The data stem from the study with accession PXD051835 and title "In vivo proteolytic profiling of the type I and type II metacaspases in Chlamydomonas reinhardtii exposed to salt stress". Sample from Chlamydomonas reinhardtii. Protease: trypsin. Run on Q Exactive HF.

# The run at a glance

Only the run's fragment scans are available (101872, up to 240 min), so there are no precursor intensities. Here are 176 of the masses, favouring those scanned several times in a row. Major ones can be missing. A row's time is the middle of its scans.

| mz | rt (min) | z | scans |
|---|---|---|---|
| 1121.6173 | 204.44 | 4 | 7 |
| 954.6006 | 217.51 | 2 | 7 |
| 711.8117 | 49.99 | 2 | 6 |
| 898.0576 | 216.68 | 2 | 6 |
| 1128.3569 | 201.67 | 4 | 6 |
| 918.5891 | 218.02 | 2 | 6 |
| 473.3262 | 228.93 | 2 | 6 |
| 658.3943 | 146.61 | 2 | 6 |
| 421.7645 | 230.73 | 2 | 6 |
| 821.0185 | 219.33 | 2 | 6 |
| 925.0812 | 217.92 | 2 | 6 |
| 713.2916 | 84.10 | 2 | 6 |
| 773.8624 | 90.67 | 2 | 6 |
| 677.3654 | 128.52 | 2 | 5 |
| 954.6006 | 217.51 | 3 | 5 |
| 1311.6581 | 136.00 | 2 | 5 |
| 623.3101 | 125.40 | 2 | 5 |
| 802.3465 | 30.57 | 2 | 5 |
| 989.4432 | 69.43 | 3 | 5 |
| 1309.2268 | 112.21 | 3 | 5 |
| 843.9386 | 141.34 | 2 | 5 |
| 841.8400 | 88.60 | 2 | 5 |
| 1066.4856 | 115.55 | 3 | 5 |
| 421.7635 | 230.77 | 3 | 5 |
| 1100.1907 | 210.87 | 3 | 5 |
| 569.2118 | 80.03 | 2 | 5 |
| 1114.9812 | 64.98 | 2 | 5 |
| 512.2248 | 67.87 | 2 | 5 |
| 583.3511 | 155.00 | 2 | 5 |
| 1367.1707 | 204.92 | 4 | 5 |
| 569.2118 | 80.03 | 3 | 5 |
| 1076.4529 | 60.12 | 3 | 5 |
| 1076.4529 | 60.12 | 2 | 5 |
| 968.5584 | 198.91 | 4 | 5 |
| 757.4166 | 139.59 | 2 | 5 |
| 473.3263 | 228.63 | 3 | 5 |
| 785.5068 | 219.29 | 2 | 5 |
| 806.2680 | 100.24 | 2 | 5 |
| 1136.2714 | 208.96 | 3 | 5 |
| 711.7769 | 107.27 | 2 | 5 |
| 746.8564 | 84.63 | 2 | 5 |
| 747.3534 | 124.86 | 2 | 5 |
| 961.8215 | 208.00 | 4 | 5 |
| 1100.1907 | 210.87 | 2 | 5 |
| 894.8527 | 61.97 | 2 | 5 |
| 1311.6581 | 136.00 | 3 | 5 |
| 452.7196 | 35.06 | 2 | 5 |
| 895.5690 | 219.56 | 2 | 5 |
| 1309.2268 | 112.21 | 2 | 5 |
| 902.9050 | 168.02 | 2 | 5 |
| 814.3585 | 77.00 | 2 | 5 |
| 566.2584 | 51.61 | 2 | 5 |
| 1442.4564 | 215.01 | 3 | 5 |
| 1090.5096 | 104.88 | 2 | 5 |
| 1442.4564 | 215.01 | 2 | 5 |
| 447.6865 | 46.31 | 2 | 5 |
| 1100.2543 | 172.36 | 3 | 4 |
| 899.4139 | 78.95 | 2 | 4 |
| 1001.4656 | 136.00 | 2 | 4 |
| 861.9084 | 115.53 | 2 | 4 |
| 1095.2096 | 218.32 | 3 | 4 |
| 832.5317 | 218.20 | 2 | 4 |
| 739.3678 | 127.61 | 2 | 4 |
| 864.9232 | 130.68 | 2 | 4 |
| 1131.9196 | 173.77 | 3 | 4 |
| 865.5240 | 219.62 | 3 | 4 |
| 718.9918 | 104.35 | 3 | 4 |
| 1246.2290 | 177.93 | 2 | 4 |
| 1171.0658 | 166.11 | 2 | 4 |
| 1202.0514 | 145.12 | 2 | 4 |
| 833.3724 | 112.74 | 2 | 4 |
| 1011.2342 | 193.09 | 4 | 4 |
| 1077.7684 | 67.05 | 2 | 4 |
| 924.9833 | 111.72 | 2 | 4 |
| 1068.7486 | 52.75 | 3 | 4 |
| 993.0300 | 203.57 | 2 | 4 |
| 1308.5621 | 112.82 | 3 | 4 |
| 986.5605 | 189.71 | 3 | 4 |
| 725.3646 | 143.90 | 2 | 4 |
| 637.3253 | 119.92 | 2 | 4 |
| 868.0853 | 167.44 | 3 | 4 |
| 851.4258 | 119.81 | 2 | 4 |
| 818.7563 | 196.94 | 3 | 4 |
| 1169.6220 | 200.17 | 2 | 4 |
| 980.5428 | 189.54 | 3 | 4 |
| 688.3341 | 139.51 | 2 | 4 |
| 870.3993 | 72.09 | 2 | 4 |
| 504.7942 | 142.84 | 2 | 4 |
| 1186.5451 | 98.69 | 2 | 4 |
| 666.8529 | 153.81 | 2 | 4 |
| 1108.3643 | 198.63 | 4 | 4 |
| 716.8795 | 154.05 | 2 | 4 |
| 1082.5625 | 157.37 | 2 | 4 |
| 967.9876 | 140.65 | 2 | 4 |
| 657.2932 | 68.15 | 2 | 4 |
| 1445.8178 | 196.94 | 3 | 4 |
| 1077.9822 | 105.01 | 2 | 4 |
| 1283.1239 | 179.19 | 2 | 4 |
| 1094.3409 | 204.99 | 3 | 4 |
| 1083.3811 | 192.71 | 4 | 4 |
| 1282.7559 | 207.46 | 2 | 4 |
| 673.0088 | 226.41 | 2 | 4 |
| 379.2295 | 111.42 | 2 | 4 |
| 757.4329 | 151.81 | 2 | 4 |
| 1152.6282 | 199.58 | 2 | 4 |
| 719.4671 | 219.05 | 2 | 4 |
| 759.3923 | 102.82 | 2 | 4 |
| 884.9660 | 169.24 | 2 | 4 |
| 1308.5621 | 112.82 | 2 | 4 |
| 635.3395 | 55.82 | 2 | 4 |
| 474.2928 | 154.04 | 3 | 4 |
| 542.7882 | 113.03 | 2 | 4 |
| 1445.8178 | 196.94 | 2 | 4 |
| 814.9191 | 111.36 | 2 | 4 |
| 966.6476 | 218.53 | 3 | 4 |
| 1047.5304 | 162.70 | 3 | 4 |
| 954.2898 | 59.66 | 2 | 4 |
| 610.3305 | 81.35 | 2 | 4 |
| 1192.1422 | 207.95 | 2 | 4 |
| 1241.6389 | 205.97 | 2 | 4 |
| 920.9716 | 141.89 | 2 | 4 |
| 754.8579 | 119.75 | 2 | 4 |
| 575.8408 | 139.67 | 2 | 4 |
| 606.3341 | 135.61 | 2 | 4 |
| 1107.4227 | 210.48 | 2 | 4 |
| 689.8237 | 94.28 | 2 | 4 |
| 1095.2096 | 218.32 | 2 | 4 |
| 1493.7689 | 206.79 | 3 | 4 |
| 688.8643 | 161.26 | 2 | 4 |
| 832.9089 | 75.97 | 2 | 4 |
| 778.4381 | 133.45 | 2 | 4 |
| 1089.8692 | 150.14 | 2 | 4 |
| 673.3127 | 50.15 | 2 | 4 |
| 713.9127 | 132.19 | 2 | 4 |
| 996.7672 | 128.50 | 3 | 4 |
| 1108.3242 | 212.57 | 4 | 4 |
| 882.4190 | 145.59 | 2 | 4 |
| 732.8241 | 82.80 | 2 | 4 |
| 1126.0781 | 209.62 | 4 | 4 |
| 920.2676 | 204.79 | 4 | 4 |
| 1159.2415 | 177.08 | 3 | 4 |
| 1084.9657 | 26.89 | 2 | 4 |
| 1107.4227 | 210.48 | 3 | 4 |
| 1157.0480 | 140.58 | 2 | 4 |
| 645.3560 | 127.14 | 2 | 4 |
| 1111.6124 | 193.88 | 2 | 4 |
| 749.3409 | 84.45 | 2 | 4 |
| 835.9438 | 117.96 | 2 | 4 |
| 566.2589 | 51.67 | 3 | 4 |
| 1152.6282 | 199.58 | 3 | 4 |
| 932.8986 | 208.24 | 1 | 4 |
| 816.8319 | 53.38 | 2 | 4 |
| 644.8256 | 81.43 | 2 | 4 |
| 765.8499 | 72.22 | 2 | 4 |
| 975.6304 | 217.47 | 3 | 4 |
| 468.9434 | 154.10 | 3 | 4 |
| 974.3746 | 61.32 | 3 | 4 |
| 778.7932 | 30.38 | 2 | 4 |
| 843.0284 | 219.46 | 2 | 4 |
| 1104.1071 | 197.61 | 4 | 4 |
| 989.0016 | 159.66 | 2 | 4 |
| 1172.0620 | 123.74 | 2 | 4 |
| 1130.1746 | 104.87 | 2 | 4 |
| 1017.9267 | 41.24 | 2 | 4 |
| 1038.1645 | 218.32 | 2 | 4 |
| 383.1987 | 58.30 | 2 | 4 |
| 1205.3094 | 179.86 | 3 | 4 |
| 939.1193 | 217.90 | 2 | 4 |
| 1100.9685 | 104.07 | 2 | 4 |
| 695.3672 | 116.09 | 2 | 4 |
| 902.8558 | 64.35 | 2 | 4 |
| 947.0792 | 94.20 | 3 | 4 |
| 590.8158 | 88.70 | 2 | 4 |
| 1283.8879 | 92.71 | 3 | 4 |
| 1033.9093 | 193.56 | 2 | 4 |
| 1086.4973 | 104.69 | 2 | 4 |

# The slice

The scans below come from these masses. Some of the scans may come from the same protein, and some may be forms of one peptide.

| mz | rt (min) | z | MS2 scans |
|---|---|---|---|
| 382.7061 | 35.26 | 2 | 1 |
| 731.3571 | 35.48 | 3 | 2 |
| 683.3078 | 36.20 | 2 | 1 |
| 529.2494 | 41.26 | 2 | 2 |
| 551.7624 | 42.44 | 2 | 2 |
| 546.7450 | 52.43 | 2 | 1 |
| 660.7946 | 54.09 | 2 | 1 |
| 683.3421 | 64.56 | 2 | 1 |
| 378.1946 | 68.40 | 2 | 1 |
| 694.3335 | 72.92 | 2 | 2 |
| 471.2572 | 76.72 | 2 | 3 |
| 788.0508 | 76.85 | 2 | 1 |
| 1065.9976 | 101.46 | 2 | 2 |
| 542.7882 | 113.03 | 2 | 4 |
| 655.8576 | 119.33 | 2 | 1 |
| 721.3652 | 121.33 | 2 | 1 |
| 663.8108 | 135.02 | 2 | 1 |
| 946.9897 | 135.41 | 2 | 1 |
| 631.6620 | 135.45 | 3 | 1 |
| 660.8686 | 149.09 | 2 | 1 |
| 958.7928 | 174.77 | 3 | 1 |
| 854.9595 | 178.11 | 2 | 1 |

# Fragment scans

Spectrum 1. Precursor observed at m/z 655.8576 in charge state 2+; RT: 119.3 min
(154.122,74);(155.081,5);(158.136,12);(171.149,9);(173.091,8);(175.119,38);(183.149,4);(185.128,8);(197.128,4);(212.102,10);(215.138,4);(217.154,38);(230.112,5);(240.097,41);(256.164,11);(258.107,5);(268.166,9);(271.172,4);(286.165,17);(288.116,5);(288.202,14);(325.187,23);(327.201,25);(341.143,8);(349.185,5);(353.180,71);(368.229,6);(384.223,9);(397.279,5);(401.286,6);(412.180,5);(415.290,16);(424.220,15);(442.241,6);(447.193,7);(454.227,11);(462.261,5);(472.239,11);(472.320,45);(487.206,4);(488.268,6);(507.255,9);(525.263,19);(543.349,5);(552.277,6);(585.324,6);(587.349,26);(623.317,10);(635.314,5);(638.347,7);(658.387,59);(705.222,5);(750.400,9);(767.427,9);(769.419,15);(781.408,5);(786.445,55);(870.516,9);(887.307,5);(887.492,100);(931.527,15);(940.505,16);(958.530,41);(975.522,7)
Fragment annotation: 175.119 [y(1) +R] | 288.202 [y(2) +I] | 401.286 [y(3) +I] | 472.320 [y(4) +A] | 587.349 [y(5) +D] | 658.387 [y(6) +A] | 786.445 [y(7) +Q] | 887.492 [y(8) +T] | 958.530 [y(9) +A] | 240.097 [b(2) +(-17.03)-QQ] | 353.180 [b(3) +L] | 424.220 [b(4) +A] | 525.263 [b(5) +T] | 271.172 [y(2)-NH3] | 769.419 [y(7)-NH3] | 507.255 [b(5)-H2O] | 635.314 [b(6)-H2O] | 212.102 [a(2)] | 325.187 [a(3)] | 155.081 [int AT-H2O] | 173.091 [int AT] | 185.128 [int LA] | 230.112 [int TQ] | 258.107 [int ADA]
ID: (-17.03)-QQLATQADAIIR (confident, 99%)
Source protein: Proteome of basal body protein 15 (POB15, A0A2K3DDJ2)

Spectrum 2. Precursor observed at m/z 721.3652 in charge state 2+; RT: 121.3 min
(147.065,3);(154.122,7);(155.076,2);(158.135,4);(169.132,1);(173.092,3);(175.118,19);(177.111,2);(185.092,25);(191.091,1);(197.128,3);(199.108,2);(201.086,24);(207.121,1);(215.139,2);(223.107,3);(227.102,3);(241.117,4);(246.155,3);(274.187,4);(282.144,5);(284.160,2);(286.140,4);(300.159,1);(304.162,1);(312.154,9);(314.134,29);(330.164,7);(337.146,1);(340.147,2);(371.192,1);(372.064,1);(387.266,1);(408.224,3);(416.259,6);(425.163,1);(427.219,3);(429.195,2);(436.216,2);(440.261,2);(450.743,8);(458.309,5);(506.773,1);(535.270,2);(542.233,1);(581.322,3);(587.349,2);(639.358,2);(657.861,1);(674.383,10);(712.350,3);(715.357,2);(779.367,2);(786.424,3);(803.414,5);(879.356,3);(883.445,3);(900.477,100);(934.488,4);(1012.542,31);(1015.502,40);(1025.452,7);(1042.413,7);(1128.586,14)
Fragment annotation: 175.118 [y(1) +R] | 274.187 [y(2) +V] | 387.266 [y(3) +L] | 458.309 [y(4) +A] | 587.349 [y(5) +E] | 674.383 [y(6) +S] | 803.414 [y(7) +E] | 900.477 [y(8) +P] | 450.743 [y(8)++] | 1015.502 [y(9) +D] | 1128.586 [y(10) +I] | 185.092 [b(2) +(+42.01)-AA] | 314.134 [b(3) +E] | 427.219 [b(4) +I] | 883.445 [y(8)-NH3] | 286.140 [a(3)] | 712.350 [p-H2O++] | 173.092 [int AE-CO] | 199.108 [int PE-CO] | 201.086 [int AE] | 227.102 [int PE] | 429.195 [int AEID]
ID: (+42.01)-AAEIDPESEALVR (confident, 99%)
Source protein: Uncharacterized protein (CHLRE_08g372750v5, A0A2K3DHA8)

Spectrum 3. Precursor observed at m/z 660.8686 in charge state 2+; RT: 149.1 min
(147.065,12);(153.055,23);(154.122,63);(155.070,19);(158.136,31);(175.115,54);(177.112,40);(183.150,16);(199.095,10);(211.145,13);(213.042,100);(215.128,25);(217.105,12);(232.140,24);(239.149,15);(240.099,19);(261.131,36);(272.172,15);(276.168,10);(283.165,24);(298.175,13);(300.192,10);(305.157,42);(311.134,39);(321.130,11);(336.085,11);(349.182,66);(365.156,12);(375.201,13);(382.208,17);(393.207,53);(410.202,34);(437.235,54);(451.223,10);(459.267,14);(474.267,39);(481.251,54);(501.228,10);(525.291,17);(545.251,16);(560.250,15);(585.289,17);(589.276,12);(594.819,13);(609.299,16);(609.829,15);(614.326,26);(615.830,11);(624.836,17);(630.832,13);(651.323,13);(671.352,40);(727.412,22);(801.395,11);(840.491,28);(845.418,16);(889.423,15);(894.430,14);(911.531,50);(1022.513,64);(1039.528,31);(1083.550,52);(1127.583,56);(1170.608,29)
Fragment annotation: 272.172 [y(2) +PR] | 614.326 [y(6)] | 727.412 [y(7) +L] | 840.491 [y(8) +L] | 911.531 [y(9) +A] | 240.099 [b(2) +(-17.03)-QQ] | 311.134 [b(3) +A] | 410.202 [b(4) +V] | 382.208 [a(4)]
ID: (-17.03)-QQAVALLAEAAPR (fairly confident, 90%)
Source protein: Nucleolar pre-ribosomal-associated protein 1 N-terminal domain-containing protein (CHLRE_02g074300v5, A0A2K3E009)

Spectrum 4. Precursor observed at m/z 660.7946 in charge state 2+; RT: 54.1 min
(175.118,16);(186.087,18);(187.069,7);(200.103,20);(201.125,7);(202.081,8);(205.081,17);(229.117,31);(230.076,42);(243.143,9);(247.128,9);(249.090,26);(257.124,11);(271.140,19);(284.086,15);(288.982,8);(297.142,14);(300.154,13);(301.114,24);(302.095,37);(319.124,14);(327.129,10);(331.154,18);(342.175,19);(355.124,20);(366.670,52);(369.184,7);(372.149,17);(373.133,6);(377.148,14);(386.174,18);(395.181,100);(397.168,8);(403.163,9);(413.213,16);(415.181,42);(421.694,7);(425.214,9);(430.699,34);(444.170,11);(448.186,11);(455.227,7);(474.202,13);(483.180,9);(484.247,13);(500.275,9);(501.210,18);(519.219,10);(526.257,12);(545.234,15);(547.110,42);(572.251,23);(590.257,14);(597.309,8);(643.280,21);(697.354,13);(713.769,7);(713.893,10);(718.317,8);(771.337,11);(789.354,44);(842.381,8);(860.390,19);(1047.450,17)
Fragment annotation: 205.081 [y(2) +DA] | 319.124 [y(3) +N] | 249.090 [b(2) +M(+15.99)T] | 377.148 [b(4) +GA] | 448.186 [b(5) +A] | 519.219 [b(6) +A] | 590.257 [b(7) +A] | 789.354 [b(10) +AAG] | 860.390 [b(11) +A] | 187.069 [y(2)-H2O] | 301.114 [y(3)-H2O] | 302.095 [y(3)-NH3] | 372.149 [y(4)-H2O] | 373.133 [y(4)-NH3] | 444.170 [y(5)-NH3] | 455.227 [b(6)-CH4SO] | 501.210 [b(6)-H2O] | 526.257 [b(7)-CH4SO] | 572.251 [b(7)-H2O] | 643.280 [b(8)-H2O] | 771.337 [b(10)-H2O] | 842.381 [b(11)-H2O] | 200.103 [int GAA] | 257.124 [int AAN] | 271.140 [int GAAA]
ID: M(+15.99)TGAAAAAAGAAANDA (confident, 99%)
Source protein: Uncharacterized protein (CHLRE_13g573550v5, A0A2K3CZZ3)

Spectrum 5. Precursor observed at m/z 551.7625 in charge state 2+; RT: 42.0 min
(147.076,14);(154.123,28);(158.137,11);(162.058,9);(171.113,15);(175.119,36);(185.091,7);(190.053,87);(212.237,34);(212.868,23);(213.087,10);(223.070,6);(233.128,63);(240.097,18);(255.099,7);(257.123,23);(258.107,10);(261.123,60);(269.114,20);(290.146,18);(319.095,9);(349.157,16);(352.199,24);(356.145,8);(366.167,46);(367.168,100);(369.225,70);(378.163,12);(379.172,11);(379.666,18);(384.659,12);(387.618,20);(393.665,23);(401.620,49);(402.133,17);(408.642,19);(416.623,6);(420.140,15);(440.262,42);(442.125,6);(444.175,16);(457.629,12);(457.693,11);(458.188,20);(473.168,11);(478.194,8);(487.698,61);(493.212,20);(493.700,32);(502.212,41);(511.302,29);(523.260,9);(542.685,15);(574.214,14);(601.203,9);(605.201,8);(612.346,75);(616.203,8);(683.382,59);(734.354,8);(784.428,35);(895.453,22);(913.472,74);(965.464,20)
Fragment annotation: 175.119 [y(1) +R] | 369.225 [y(3) +PP] | 440.262 [y(4) +A] | 511.302 [y(5) +A] | 612.346 [y(6) +T] | 683.382 [y(7) +A] | 784.428 [y(8) +T] | 913.472 [y(9) +E] | 190.053 [b(1) +(+42.01)-M(+15.99)] | 319.095 [b(2) +E] | 420.140 [b(3) +T] | 352.199 [y(3)-NH3] | 895.453 [y(9)-H2O] | 255.099 [b(2)-CH4SO] | 356.145 [b(3)-CH4SO] | 402.133 [b(3)-H2O] | 473.168 [b(4)-H2O] | 574.214 [b(5)-H2O] | 162.058 [a(1)]
ID: (+42.01)-M(+15.99)ETATAAPPR (confident, 99%)
Source protein: UspA domain-containing protein (CHLRE_03g211521v5, A0A2K3DZW6)

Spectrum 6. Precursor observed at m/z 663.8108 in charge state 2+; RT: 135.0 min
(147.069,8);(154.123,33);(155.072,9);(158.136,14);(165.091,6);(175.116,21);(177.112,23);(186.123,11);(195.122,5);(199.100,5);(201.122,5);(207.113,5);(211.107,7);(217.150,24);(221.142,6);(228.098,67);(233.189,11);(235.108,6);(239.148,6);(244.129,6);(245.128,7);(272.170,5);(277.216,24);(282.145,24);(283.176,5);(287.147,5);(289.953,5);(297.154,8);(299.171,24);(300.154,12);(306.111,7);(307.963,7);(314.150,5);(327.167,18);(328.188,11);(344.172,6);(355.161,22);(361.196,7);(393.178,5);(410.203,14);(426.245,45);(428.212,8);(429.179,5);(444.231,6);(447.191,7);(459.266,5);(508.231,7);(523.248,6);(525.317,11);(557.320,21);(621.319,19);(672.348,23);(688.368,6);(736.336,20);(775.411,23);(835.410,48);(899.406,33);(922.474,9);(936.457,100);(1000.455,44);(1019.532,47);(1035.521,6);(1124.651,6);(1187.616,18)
Fragment annotation: 175.116 [y(1) +R] | 361.196 [y(2) +W] | 508.231 [y(3) +M(+15.99)] | 621.319 [y(4) +I] | 736.336 [y(5) +D] | 899.406 [y(6) +Y] | 1000.455 [y(7) +T] | 228.098 [b(2) +(+42.01)-AN] | 327.167 [b(3) +V] | 428.212 [b(4) +T] | 344.172 [y(2)-NH3] | 444.231 [y(3)-CH4SO] | 557.320 [y(4)-CH4SO] | 672.348 [y(5)-CH4SO] | 835.410 [y(6)-CH4SO] | 936.457 [y(7)-CH4SO] | 1035.521 [y(8)-CH4SO] | 410.203 [b(4)-H2O] | 299.171 [a(3)]
ID: (+42.01)-ANVTYDIM(+15.99)WR (confident, 99%)
Source protein: ATPase AAA-type core domain-containing protein (CHLRE_07g325762v5, A0A2K3DJI6)

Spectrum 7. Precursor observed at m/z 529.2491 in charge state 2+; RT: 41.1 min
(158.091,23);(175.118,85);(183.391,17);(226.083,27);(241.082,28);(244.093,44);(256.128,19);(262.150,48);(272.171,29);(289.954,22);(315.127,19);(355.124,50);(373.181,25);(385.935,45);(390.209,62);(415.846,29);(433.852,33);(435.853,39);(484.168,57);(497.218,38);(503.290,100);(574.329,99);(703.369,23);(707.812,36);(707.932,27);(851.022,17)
Fragment annotation: 175.118 [y(1) +R] | 262.150 [y(2) +S] | 390.209 [y(3) +Q] | 503.290 [y(4) +L] | 574.329 [y(5) +A] | 703.369 [y(6) +E] | 241.082 [b(2) +(-17.03)-QE] | 355.124 [b(3) +N] | 484.168 [b(4) +E] | 158.091 [y(1)-NH3] | 373.181 [y(3)-NH3] | 226.083 [int EN-H2O] | 244.093 [int EN] | 315.127 [int NEA]
ID: (-17.03)-QENEALQSR (confident, 99%)
Source protein: Uncharacterized protein (CHLRE_12g547651v5, A0A2K3D6F9)

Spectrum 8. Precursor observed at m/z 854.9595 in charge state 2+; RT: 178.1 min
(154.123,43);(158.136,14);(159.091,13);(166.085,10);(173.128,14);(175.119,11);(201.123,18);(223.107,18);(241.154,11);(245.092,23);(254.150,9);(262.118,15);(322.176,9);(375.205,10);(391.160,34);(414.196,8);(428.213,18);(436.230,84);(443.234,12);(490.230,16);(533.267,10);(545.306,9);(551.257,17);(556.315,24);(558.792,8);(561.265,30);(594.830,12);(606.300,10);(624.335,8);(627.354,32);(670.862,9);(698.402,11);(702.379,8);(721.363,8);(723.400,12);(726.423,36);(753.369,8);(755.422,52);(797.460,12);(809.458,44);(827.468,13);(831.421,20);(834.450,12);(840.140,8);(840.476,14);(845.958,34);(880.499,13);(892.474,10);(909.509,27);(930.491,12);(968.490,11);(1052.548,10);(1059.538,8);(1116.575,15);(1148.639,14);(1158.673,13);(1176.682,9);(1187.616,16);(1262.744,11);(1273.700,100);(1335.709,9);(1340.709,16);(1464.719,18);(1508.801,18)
Fragment annotation: 166.085 [y(1) +F] | 223.107 [y(2) +G] | 322.176 [y(3) +V] | 1148.639 [y(10)] | 391.160 [b(3) +FDQ] | 490.230 [b(4) +V] | 561.265 [b(5) +A] | 1116.575 [b(9)] | 558.792 [b(9)++] | 1187.616 [b(10) +A] | 245.092 [b(2)-H2O]
ID: FDQVAPM(+15.99)LK(+70.04)AVTVGF (fairly confident, 90%)
Source protein: Eukaryotic translation initiation factor 3 subunit K (CHLRE_12g515650v5, A8JHW7)

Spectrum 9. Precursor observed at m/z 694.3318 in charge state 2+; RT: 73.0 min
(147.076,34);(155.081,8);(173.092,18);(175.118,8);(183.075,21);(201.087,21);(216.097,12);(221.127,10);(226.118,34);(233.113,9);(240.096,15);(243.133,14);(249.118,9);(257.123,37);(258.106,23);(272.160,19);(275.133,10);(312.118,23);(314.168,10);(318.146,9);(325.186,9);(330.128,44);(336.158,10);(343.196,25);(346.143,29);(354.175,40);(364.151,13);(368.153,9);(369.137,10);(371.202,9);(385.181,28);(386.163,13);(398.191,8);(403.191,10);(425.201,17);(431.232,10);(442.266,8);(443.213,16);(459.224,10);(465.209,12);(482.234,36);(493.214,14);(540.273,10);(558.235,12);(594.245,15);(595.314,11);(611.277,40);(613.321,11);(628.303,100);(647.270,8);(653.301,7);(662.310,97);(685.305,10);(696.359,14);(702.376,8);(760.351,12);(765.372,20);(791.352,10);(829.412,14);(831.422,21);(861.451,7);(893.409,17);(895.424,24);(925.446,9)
Fragment annotation: 147.076 [y(1) +Q] | 275.133 [y(2) +Q] | 403.191 [y(3) +Q] | 628.303 [y(5) +PQ] | 201.087 [b(2) +EA] | 330.128 [b(3) +E] | 443.213 [b(4) +L] | 613.321 [b(6) +LG] | 760.351 [b(7) +M(+15.99)] | 257.123 [y(2)-H2O] | 258.106 [y(2)-NH3] | 385.181 [y(3)-H2O] | 386.163 [y(3)-NH3] | 611.277 [y(5)-NH3] | 183.075 [b(2)-H2O] | 312.118 [b(3)-H2O] | 425.201 [b(4)-H2O] | 173.092 [a(2)] | 314.168 [int AEL] | 318.146 [int LGM(+15.99)] | 354.175 [int PQQ] | 431.232 [int LLGM(+15.99)] | 482.234 [int PQQQ]
ID: EAELLGM(+15.99)PQQQQ (confident, 99%)
Source protein: Cyclin-like domain-containing protein (CHLRE_14g632783v5, A0A2K3CYT7)

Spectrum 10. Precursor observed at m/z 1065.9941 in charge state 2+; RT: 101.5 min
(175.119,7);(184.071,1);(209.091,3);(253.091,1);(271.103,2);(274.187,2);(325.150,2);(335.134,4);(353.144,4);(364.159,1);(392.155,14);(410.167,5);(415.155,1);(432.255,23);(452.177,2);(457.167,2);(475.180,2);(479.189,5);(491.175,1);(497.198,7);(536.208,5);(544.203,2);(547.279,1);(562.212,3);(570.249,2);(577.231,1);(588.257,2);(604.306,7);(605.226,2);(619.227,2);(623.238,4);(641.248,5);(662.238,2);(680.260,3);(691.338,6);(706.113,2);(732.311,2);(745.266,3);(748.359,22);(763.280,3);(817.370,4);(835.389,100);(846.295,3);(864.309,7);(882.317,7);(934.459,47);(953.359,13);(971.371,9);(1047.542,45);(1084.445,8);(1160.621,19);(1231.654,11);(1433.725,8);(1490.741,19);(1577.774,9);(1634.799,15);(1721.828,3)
Fragment annotation: 175.119 [y(1) +R] | 274.187 [y(2) +V] | 432.255 [y(4) +GT] | 547.279 [y(5) +D] | 604.306 [y(6) +G] | 691.338 [y(7) +S] | 748.359 [y(8) +G] | 835.389 [y(9) +S] | 934.459 [y(10) +V] | 1047.542 [y(11) +L] | 1160.621 [y(12) +L] | 1231.654 [y(13) +A] | 1433.725 [y(15) +SD] | 1490.741 [y(16) +G] | 1577.774 [y(17) +S] | 1634.799 [y(18) +G] | 1721.828 [y(19) +S] | 209.091 [b(2) +(-17.03)-QP] | 353.144 [b(4) +GS] | 410.167 [b(5) +G] | 497.198 [b(6) +S] | 641.248 [b(8) +GS] | 971.371 [b(12)] | 1084.445 [b(13) +L] | 817.370 [y(9)-H2O] | 335.134 [b(4)-H2O] | 392.155 [b(5)-H2O] | 479.189 [b(6)-H2O] | 536.208 [b(7)-H2O] | 623.238 [b(8)-H2O] | 680.260 [b(9)-H2O] | 882.317 [b(11)-H2O] | 953.359 [b(12)-H2O] | 325.150 [a(4)]
ID: (-17.03)-QPGSGSGSGSDALLVSGSGDGTVR (confident, 99%)
Source protein: tRNA (guanine-N(7)-)-methyltransferase non-catalytic subunit (CHLRE_08g374800v5, A0A2K3DHL4)

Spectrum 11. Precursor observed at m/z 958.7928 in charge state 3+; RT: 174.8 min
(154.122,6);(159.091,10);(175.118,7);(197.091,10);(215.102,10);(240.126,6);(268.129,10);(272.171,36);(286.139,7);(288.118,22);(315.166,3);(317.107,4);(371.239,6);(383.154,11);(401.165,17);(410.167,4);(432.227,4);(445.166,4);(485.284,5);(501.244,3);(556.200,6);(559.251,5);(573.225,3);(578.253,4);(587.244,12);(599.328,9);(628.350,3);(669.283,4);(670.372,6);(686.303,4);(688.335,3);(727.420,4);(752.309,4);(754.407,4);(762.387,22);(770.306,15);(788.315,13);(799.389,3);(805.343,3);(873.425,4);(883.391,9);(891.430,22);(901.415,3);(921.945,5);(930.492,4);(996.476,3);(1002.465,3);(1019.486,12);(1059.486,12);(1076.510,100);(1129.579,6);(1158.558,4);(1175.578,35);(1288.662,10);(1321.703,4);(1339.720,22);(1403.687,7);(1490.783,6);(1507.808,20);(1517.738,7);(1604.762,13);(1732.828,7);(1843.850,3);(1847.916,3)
Fragment annotation: 175.118 [y(1) +R] | 272.171 [y(2) +P] | 371.239 [y(3) +V] | 485.284 [y(4) +N] | 599.328 [y(5) +N] | 762.387 [y(6) +Y] | 891.430 [y(7) +E] | 1019.486 [y(8) +Q] | 1076.510 [y(9) +G] | 1175.578 [y(10) +V] | 1288.662 [y(11) +L] | 1403.687 [y(12) +D] | 1517.738 [y(13) +N] | 1604.762 [y(14) +S] | 1732.828 [y(15) +Q] | 215.102 [b(2) +(+42.01)-AT] | 286.139 [b(3) +A] | 401.165 [b(4) +D] | 587.244 [b(5) +W] | 788.315 [b(7) +NS] | 873.425 [y(7)-H2O] | 1002.465 [y(8)-NH3] | 501.244 [y(8)-H2O++] | 1059.486 [y(9)-NH3] | 1158.558 [y(10)-NH3] | 1843.850 [y(16)-NH3] | 921.945 [y(16)-H2O++] | 197.091 [b(2)-H2O] | 268.129 [b(3)-H2O] | 383.154 [b(4)-H2O] | 770.306 [b(7)-H2O] | 883.391 [b(8)-H2O] | 996.476 [b(9)-H2O] | 559.251 [a(5)] | 288.118 [int TAD] | 315.166 [int NSL] | 317.107 [int SND] | 445.166 [int QSND] | 159.091 [imm W]
ID: (+42.01)-ATADWNSLLQQSNDLVGQEYNNVPR (confident, 99%)
Source protein: Nuclear pore protein (CHLRE_17g717800v5, A0A2K3CQ27)

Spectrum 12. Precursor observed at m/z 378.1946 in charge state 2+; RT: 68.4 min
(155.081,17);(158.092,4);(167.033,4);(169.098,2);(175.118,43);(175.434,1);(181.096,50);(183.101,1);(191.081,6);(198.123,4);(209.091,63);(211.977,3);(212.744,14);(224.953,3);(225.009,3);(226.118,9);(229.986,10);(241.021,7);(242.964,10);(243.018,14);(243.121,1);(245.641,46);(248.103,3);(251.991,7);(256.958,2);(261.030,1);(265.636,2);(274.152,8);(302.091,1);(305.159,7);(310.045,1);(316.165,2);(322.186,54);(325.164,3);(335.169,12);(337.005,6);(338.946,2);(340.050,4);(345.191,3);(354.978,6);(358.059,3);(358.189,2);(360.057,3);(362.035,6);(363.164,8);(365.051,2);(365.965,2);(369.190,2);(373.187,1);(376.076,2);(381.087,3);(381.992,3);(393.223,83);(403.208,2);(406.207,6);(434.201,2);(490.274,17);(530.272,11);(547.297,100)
Fragment annotation: 175.118 [y(1) +R] | 322.186 [y(2) +F] | 393.223 [y(3) +A] | 490.274 [y(4) +P] | 245.641 [y(4)++] | 547.297 [y(5) +G] | 274.152 [y(5)++] | 209.091 [b(2) +(-17.03)-QP] | 363.164 [b(4) +GP] | 434.201 [b(5) +A] | 158.092 [y(1)-NH3] | 305.159 [y(2)-NH3] | 530.272 [y(5)-NH3] | 265.636 [y(5)-NH3++] | 191.081 [b(2)-H2O] | 248.103 [b(3)-H2O] | 181.096 [a(2)] | 335.169 [a(4)] | 406.207 [a(5)] | 369.190 [p-H2O++] | 155.081 [int PG] | 169.098 [int PA] | 226.118 [int GPA] | 316.165 [int PAF] | 373.187 [int GPAF]
ID: (-17.03)-QPGPAFR (confident, 98%)
Source protein: Ubiquinol oxidase (AOX1, O65000)

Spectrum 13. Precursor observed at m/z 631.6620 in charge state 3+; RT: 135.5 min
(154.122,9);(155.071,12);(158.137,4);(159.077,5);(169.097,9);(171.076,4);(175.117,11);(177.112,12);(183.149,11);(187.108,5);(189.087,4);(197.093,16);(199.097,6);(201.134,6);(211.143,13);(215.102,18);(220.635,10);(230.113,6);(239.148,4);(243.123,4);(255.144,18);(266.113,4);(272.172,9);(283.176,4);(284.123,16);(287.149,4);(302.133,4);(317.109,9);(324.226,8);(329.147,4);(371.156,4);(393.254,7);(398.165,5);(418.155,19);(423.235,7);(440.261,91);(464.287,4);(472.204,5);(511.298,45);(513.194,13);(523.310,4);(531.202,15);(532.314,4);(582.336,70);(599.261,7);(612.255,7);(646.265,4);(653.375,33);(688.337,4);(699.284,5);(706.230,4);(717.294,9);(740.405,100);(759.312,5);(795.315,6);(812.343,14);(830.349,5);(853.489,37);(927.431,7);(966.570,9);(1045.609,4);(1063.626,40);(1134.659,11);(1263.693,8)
Fragment annotation: 175.117 [y(1) +R] | 272.172 [y(2) +P] | 440.261 [y(4) +PA] | 220.635 [y(4)++] | 511.298 [y(5) +A] | 582.336 [y(6) +A] | 653.375 [y(7) +A] | 740.405 [y(8) +S] | 853.489 [y(9) +L] | 966.570 [y(10) +L] | 1063.626 [y(11) +P] | 532.314 [y(11)++] | 1134.659 [y(12) +A] | 1263.693 [y(13) +E] | 215.102 [b(2) +(+42.01)-AT] | 302.133 [b(3) +S] | 531.202 [b(5) +ND] | 759.312 [b(7) +VE] | 830.349 [b(8) +A] | 255.144 [y(2)-NH3] | 423.235 [y(4)-NH3] | 1045.609 [y(11)-H2O] | 523.310 [y(11)-H2O++] | 197.093 [b(2)-H2O] | 284.123 [b(3)-H2O] | 398.165 [b(4)-H2O] | 513.194 [b(5)-H2O] | 612.255 [b(6)-H2O] | 812.343 [b(8)-H2O] | 187.108 [a(2)] | 159.077 [int SA] | 169.097 [int AP] | 171.076 [int TS-H2O] | 183.149 [int PL-CO] | 189.087 [int TS] | 211.143 [int PL] | 230.113 [int SAA] | 317.109 [int SND] | 324.226 [int PLL] | 329.147 [int NDV] | 418.155 [int TSND]
ID: (+42.01)-ATSNDVEAPLLSAAAPAPR (confident, 99%)
Source protein: Uncharacterized protein (CHLRE_02g107550v5, A8I3U7)

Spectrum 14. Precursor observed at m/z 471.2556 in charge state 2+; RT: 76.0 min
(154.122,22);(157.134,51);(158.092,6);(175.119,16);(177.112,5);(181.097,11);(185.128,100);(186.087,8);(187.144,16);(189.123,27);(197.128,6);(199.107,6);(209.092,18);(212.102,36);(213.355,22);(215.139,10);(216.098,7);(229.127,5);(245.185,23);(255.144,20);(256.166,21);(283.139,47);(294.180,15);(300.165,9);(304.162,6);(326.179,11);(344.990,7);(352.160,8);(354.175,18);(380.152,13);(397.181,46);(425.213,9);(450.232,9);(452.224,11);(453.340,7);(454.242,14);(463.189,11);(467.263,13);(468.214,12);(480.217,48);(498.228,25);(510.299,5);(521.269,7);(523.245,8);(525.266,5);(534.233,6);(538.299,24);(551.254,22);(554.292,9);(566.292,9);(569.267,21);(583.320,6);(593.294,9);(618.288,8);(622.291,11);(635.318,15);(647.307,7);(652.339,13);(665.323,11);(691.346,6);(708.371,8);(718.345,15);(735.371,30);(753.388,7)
Fragment annotation: 189.123 [y(2) +LG] | 185.128 [b(2) +LA] | 256.166 [b(3) +A] | 467.263 [b(5) +PN] | 538.299 [b(6) +A] | 652.339 [b(7) +N] | 753.388 [b(8) +T] | 450.232 [b(5)-NH3] | 521.269 [b(6)-NH3] | 635.318 [b(7)-NH3] | 735.371 [b(8)-H2O] | 157.134 [a(2)] | 510.299 [a(6)] | 283.139 [int APN] | 354.175 [int AAPN] | 397.181 [int PNAN] | 498.228 [int PNANT]
ID: LAAPNANTLG (confident, 98%)
Source protein: glutathione transferase (CHLRE_17g742300v5, A0A2K3CRU8)

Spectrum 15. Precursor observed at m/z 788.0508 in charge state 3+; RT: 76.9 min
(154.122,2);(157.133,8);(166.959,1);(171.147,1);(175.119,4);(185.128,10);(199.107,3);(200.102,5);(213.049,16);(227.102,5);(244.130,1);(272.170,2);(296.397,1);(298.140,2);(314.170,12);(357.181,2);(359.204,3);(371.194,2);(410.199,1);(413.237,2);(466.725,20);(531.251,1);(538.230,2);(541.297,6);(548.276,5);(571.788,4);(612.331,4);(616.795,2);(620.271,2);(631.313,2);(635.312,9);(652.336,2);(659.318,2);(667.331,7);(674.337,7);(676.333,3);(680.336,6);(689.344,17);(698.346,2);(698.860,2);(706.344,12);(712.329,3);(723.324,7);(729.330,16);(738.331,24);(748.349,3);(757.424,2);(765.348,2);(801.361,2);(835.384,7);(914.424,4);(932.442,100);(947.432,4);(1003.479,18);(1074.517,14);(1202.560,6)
Fragment annotation: 175.119 [y(1) +R] | 548.276 [y(6)] | 635.312 [y(7) +S] | 706.344 [y(8) +A] | 835.384 [y(9) +E] | 932.442 [y(10) +P] | 466.725 [y(10)++] | 1003.479 [y(11) +A] | 1074.517 [y(12) +A] | 185.128 [b(2) +AL] | 314.170 [b(3) +E] | 413.237 [b(4) +V] | 541.297 [b(6) +GA] | 612.331 [b(7) +A] | 531.251 [y(6)-NH3] | 914.424 [y(10)-H2O] | 157.133 [a(2)] | 199.107 [int PE-CO] | 200.102 [int AQ] | 227.102 [int PE] | 244.130 [int AAT] | 298.140 [int APE]
ID: ALEVGAATSTSTAQAAPEASGATGSR (confident, 99%)
Source protein: Translation initiation factor eIF2B subunit delta (CHLRE_12g558650v5, A0A2K3D5N4)

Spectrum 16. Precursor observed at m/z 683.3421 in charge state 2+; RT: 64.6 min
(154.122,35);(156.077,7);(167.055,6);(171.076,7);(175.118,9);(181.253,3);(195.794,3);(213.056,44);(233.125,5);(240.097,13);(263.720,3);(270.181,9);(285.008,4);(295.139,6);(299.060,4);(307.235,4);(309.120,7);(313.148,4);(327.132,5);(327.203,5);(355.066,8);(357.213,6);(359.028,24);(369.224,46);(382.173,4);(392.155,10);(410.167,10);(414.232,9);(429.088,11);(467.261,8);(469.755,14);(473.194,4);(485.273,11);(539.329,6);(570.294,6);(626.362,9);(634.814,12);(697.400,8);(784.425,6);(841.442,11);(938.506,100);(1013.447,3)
Fragment annotation: 175.118 [y(1) +R] | 369.224 [y(3) +PP] | 539.329 [y(5) +GL] | 626.362 [y(6) +S] | 697.400 [y(7) +A] | 784.425 [y(8) +S] | 841.442 [y(9) +G] | 938.506 [y(10) +P] | 469.755 [y(10)++] | 240.097 [b(2) +(-17.03)-QQ] | 327.132 [b(3) +S] | 309.120 [b(3)-H2O] | 410.167 [b(4)-H2O] | 313.148 [int PGSA]
ID: (-17.03)-QQSTPGSASGLPPR (confident, 99%)
Source protein: CCDC81 HU domain-containing protein (CHLRE_03g162950v5, A0A2K3DWI7)

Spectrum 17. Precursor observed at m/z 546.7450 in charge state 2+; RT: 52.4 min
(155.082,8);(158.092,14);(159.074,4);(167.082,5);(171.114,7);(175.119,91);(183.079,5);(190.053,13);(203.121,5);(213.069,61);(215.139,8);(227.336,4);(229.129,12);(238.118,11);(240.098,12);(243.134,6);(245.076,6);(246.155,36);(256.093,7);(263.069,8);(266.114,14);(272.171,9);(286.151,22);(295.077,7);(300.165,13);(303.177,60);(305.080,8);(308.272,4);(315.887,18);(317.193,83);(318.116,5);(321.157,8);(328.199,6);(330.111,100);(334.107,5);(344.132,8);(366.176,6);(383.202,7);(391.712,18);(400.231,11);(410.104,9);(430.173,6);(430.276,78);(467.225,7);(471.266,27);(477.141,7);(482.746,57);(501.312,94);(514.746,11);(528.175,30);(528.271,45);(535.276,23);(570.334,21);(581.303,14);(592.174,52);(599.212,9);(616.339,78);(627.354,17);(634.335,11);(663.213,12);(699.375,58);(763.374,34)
Fragment annotation: 175.119 [y(1) +R] | 246.155 [y(2) +A] | 317.193 [y(3) +A] | 430.276 [y(4) +L] | 501.312 [y(5) +A] | 616.339 [y(6) +D] | 763.374 [y(7) +M(+15.99)] | 183.079 [b(2) +(-17.03)-QA] | 330.111 [b(3) +M(+15.99)] | 477.141 [b(4) +M(+15.99)] | 592.174 [b(5) +D] | 663.213 [b(6) +A] | 158.092 [y(1)-NH3] | 229.129 [y(2)-NH3] | 300.165 [y(3)-NH3] | 699.375 [y(7)-CH4SO] | 266.114 [b(3)-CH4SO] | 528.175 [b(5)-CH4SO] | 599.212 [b(6)-CH4SO] | 155.082 [a(2)] | 514.746 [p-CH4SO++] | 263.069 [int M(+15.99)D] | 295.077 [int M(+15.99)M(+15.99)] | 334.107 [int M(+15.99)DA] | 410.104 [int M(+15.99)M(+15.99)D]
ID: (-17.03)-QAM(+15.99)M(+15.99)DALAAR (confident, 99%)
Source protein: Uncharacterized protein (CHLRE_02g143650v5, A0A2K3E3Z3)

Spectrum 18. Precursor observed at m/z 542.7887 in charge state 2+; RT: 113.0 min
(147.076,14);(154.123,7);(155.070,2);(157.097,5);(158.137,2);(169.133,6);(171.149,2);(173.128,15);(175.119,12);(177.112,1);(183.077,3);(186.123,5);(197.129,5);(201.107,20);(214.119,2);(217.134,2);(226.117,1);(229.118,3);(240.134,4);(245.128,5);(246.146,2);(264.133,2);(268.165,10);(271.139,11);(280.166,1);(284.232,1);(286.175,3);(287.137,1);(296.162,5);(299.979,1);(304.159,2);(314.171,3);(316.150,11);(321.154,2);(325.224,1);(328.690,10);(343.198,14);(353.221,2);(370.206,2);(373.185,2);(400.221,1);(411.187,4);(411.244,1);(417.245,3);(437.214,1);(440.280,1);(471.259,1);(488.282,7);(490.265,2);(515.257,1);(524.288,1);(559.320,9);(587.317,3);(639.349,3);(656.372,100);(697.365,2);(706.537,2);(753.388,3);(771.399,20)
Fragment annotation: 147.076 [y(1) +Q] | 246.146 [y(2) +V] | 343.198 [y(3) +P] | 490.265 [y(4) +F] | 587.317 [y(5) +P] | 157.097 [b(2) +GV] | 271.139 [b(3) +N] | 370.206 [b(4) +V] | 229.118 [y(2)-NH3]
ID: GVNVQPFPVQ (fairly confident, 90%)
Source protein: Protein transport protein SEC23 (CHLRE_10g447350v5, A0A2K3DAX9)

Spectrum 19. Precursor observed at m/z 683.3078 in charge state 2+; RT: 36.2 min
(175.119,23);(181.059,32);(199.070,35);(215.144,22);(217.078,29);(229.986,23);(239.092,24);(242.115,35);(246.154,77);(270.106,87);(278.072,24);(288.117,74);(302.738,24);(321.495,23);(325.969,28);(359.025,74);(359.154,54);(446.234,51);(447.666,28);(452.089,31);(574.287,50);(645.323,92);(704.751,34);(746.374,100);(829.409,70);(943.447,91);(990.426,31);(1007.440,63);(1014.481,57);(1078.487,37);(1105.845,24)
Fragment annotation: 175.119 [y(1) +R] | 246.154 [y(2) +A] | 446.234 [y(4) +AE] | 574.287 [y(5) +Q] | 645.323 [y(6) +A] | 746.374 [y(7) +T] | 1007.440 [y(9) +NM(+15.99)] | 1078.487 [y(10) +A] | 217.078 [b(2) +(+42.01)-SS] | 288.117 [b(3) +A] | 359.154 [b(4) +A] | 829.409 [y(8)-CH4SO] | 943.447 [y(9)-CH4SO] | 990.426 [y(9)-NH3] | 199.070 [b(2)-H2O] | 270.106 [b(3)-H2O]
ID: (+42.01)-SSAANM(+15.99)TAQAEAR (confident, 99%)
Source protein: Selenoprotein O (CHLRE_02g108250v5, A0A2K3E2T3)

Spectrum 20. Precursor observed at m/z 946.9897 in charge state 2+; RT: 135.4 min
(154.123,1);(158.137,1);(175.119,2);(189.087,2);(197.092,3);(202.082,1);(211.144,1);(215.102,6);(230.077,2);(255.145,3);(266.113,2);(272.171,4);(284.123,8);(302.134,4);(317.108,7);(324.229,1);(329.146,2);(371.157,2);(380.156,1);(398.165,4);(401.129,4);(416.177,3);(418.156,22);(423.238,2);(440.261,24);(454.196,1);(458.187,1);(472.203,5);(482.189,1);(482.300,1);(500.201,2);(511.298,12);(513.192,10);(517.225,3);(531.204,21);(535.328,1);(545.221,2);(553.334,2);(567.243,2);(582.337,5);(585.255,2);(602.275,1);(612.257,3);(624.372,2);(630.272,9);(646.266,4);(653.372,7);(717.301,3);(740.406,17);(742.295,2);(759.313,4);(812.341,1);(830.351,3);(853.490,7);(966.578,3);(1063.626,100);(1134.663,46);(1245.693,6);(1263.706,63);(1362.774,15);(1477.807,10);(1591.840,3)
The same neutral mass as scan 13, in a different charge state and at about the same time. The peaks in common include that scan's y(6), y(7), y(8), y(9), y(10), y(11), y(12) and y(13).
Fragment annotation: 175.119 [y(1) +R] | 272.171 [y(2) +P] | 440.261 [y(4) +PA] | 511.298 [y(5) +A] | 582.337 [y(6) +A] | 653.372 [y(7) +A] | 740.406 [y(8) +S] | 853.490 [y(9) +L] | 966.578 [y(10) +L] | 1063.626 [y(11) +P] | 1134.663 [y(12) +A] | 1263.706 [y(13) +E] | 1362.774 [y(14) +V] | 1477.807 [y(15) +D] | 1591.840 [y(16) +N] | 215.102 [b(2) +(+42.01)-AT] | 302.134 [b(3) +S] | 416.177 [b(4) +N] | 531.204 [b(5) +D] | 630.272 [b(6) +V] | 759.313 [b(7) +E] | 830.351 [b(8) +A] | 255.145 [y(2)-NH3] | 423.238 [y(4)-NH3] | 1245.693 [y(13)-H2O] | 197.092 [b(2)-H2O] | 284.123 [b(3)-H2O] | 398.165 [b(4)-H2O] | 513.192 [b(5)-H2O] | 612.257 [b(6)-H2O] | 742.295 [b(7)-NH3] | 812.341 [b(8)-H2O] | 602.275 [a(6)] | 189.087 [int TS] | 202.082 [int SN] | 211.144 [int PL] | 230.077 [int ND] | 317.108 [int SND] | 324.229 [int PLL] | 329.146 [int NDV] | 418.156 [int TSND] | 458.187 [int NDVE] | 482.300 [int PLLSA] | 553.334 [int PLLSAA]
ID: (+42.01)-ATSNDVEAPLLSAAAPAPR (confident, 99%)
Source protein: Uncharacterized protein (CHLRE_02g107550v5, A8I3U7)

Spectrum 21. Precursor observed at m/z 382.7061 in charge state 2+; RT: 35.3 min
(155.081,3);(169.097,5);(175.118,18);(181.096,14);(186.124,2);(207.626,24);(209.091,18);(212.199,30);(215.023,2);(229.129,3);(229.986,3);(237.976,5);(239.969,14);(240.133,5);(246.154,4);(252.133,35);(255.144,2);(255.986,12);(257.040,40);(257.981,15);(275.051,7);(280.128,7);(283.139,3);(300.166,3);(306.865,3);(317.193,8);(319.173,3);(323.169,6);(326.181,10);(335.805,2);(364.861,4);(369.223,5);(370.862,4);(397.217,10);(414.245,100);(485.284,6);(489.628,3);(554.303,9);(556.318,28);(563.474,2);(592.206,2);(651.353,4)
Fragment annotation: 175.118 [y(1) +R] | 246.154 [y(2) +A] | 317.193 [y(3) +A] | 414.245 [y(4) +P] | 207.626 [y(4)++] | 485.284 [y(5) +A] | 556.318 [y(6) +A] | 209.091 [b(2) +(-17.03)-QP] | 280.128 [b(3) +A] | 229.129 [y(2)-NH3] | 300.166 [y(3)-NH3] | 397.217 [y(4)-NH3] | 181.096 [a(2)] | 252.133 [a(3)] | 169.097 [int PA] | 240.133 [int PAA]
ID: (-17.03)-QPAAPAAR (confident, 99%)
Source protein: Peroxin-3 (CHLRE_14g618450v5, A0A2K3CXS4)

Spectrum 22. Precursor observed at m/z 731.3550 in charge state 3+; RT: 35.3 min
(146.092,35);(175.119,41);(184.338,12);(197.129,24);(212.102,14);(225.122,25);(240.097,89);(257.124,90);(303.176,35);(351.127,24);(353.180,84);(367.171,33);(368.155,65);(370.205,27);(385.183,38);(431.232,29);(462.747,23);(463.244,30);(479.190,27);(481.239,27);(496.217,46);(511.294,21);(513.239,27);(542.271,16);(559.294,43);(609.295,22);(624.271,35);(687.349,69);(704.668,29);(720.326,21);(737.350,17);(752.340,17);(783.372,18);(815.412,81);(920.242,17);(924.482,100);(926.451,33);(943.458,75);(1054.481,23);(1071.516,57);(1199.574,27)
Fragment annotation: 175.119 [y(1) +R] | 303.176 [y(2) +Q] | 431.232 [y(3) +Q] | 559.294 [y(4) +Q] | 687.349 [y(5) +Q] | 815.412 [y(6) +Q] | 943.458 [y(7) +Q] | 1071.516 [y(8) +Q] | 1199.574 [y(9) +Q] | 225.122 [b(2) +(-17.03)-QL] | 353.180 [b(3) +Q] | 481.239 [b(4) +Q] | 609.295 [b(5) +Q] | 737.350 [b(6) +Q] | 542.271 [y(4)-NH3] | 926.451 [y(7)-NH3] | 1054.481 [y(8)-NH3] | 720.326 [b(6)-NH3] | 197.129 [a(2)] | 257.124 [int QQ] | 370.205 [int LQQ] | 385.183 [int QQQ] | 513.239 [int QQQQ]
ID: (-17.03)-QLQQQQQQQQQQQQQQR (confident, 99%)
Source protein: SBP-type domain-containing protein (CHLRE_07g335150v5, A0A2K3DK76)

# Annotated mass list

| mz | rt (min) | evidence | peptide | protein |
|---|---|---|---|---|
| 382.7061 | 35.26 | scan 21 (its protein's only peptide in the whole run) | (-17.03)-QPAAPAAR | Peroxin-3 (A0A2K3CXS4) (rests on one peptide) |
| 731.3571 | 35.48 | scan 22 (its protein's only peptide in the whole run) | (-17.03)-QLQQQQQQQQQQQQQQR | SBP-type domain-containing protein (A0A2K3DK76) (rests on one peptide) |
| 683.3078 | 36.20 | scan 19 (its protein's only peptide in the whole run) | (+42.01)-SSAANM(+15.99)TAQAEAR | Selenoprotein O (A0A2K3E2T3) (rests on one peptide) |
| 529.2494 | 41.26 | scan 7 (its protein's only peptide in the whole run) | (-17.03)-QENEALQSR | Uncharacterized protein (A0A2K3D6F9) (rests on one peptide) |
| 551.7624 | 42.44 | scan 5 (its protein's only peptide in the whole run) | (+42.01)-M(+15.99)ETATAAPPR | UspA domain-containing protein (A0A2K3DZW6) (rests on one peptide) |
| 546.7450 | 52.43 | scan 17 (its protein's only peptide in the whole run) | (-17.03)-QAM(+15.99)M(+15.99)DALAAR | Uncharacterized protein (A0A2K3E3Z3) (rests on one peptide) |
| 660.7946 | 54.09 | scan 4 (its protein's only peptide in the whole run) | M(+15.99)TGAAAAAAGAAANDA | Uncharacterized protein (A0A2K3CZZ3) (rests on one peptide) |
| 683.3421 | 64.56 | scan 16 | (-17.03)-QQSTPGSASGLPPR | CCDC81 HU domain-containing protein (A0A2K3DWI7) |
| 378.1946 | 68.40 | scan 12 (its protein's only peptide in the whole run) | (-17.03)-QPGPAFR | AOX1 (rests on one peptide) |
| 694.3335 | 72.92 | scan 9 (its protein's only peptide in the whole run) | EAELLGM(+15.99)PQQQQ | Cyclin-like domain-containing protein (A0A2K3CYT7) (rests on one peptide) |
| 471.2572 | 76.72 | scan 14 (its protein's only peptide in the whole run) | LAAPNANTLG | glutathione transferase (A0A2K3CRU8) (rests on one peptide) |
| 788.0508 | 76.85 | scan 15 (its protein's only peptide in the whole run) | ALEVGAATSTSTAQAAPEASGATGSR | Translation initiation factor eIF2B subunit delta (A0A2K3D5N4) (rests on one peptide) |
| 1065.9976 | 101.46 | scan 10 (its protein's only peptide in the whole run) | (-17.03)-QPGSGSGSGSDALLVSGSGDGTVR | tRNA (guanine-N(7)-)-methyltransferase non-catalytic subunit (A0A2K3DHL4) (rests on one peptide) |
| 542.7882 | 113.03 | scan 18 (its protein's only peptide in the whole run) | GVNVQPFPVQ | Protein transport protein SEC23 (A0A2K3DAX9) (rests on one peptide) |
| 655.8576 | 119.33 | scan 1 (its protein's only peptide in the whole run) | (-17.03)-QQLATQADAIIR | POB15 (rests on one peptide) |
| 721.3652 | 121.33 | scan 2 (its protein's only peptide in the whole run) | (+42.01)-AAEIDPESEALVR | Uncharacterized protein (A0A2K3DHA8) (rests on one peptide) |
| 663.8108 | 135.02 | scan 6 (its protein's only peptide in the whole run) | (+42.01)-ANVTYDIM(+15.99)WR | ATPase AAA-type core domain-containing protein (A0A2K3DJI6) (rests on one peptide) |
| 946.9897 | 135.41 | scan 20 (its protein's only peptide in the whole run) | (+42.01)-ATSNDVEAPLLSAAAPAPR | Uncharacterized protein (A8I3U7) (rests on one peptide) |
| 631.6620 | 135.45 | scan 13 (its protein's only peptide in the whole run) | (+42.01)-ATSNDVEAPLLSAAAPAPR | Uncharacterized protein (A8I3U7) (rests on one peptide) |
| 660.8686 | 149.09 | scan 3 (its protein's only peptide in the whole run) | (-17.03)-QQAVALLAEAAPR | Nucleolar pre-ribosomal-associated protein 1 N-terminal domain-containing protein (A0A2K3E009) (rests on one peptide) |
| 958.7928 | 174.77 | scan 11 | (+42.01)-ATADWNSLLQQSNDLVGQEYNNVPR | Nuclear pore protein (A0A2K3CQ27) |
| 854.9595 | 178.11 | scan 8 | FDQVAPM(+15.99)LK(+70.04)AVTVGF | Eukaryotic translation initiation factor 3 subunit K (A8JHW7) |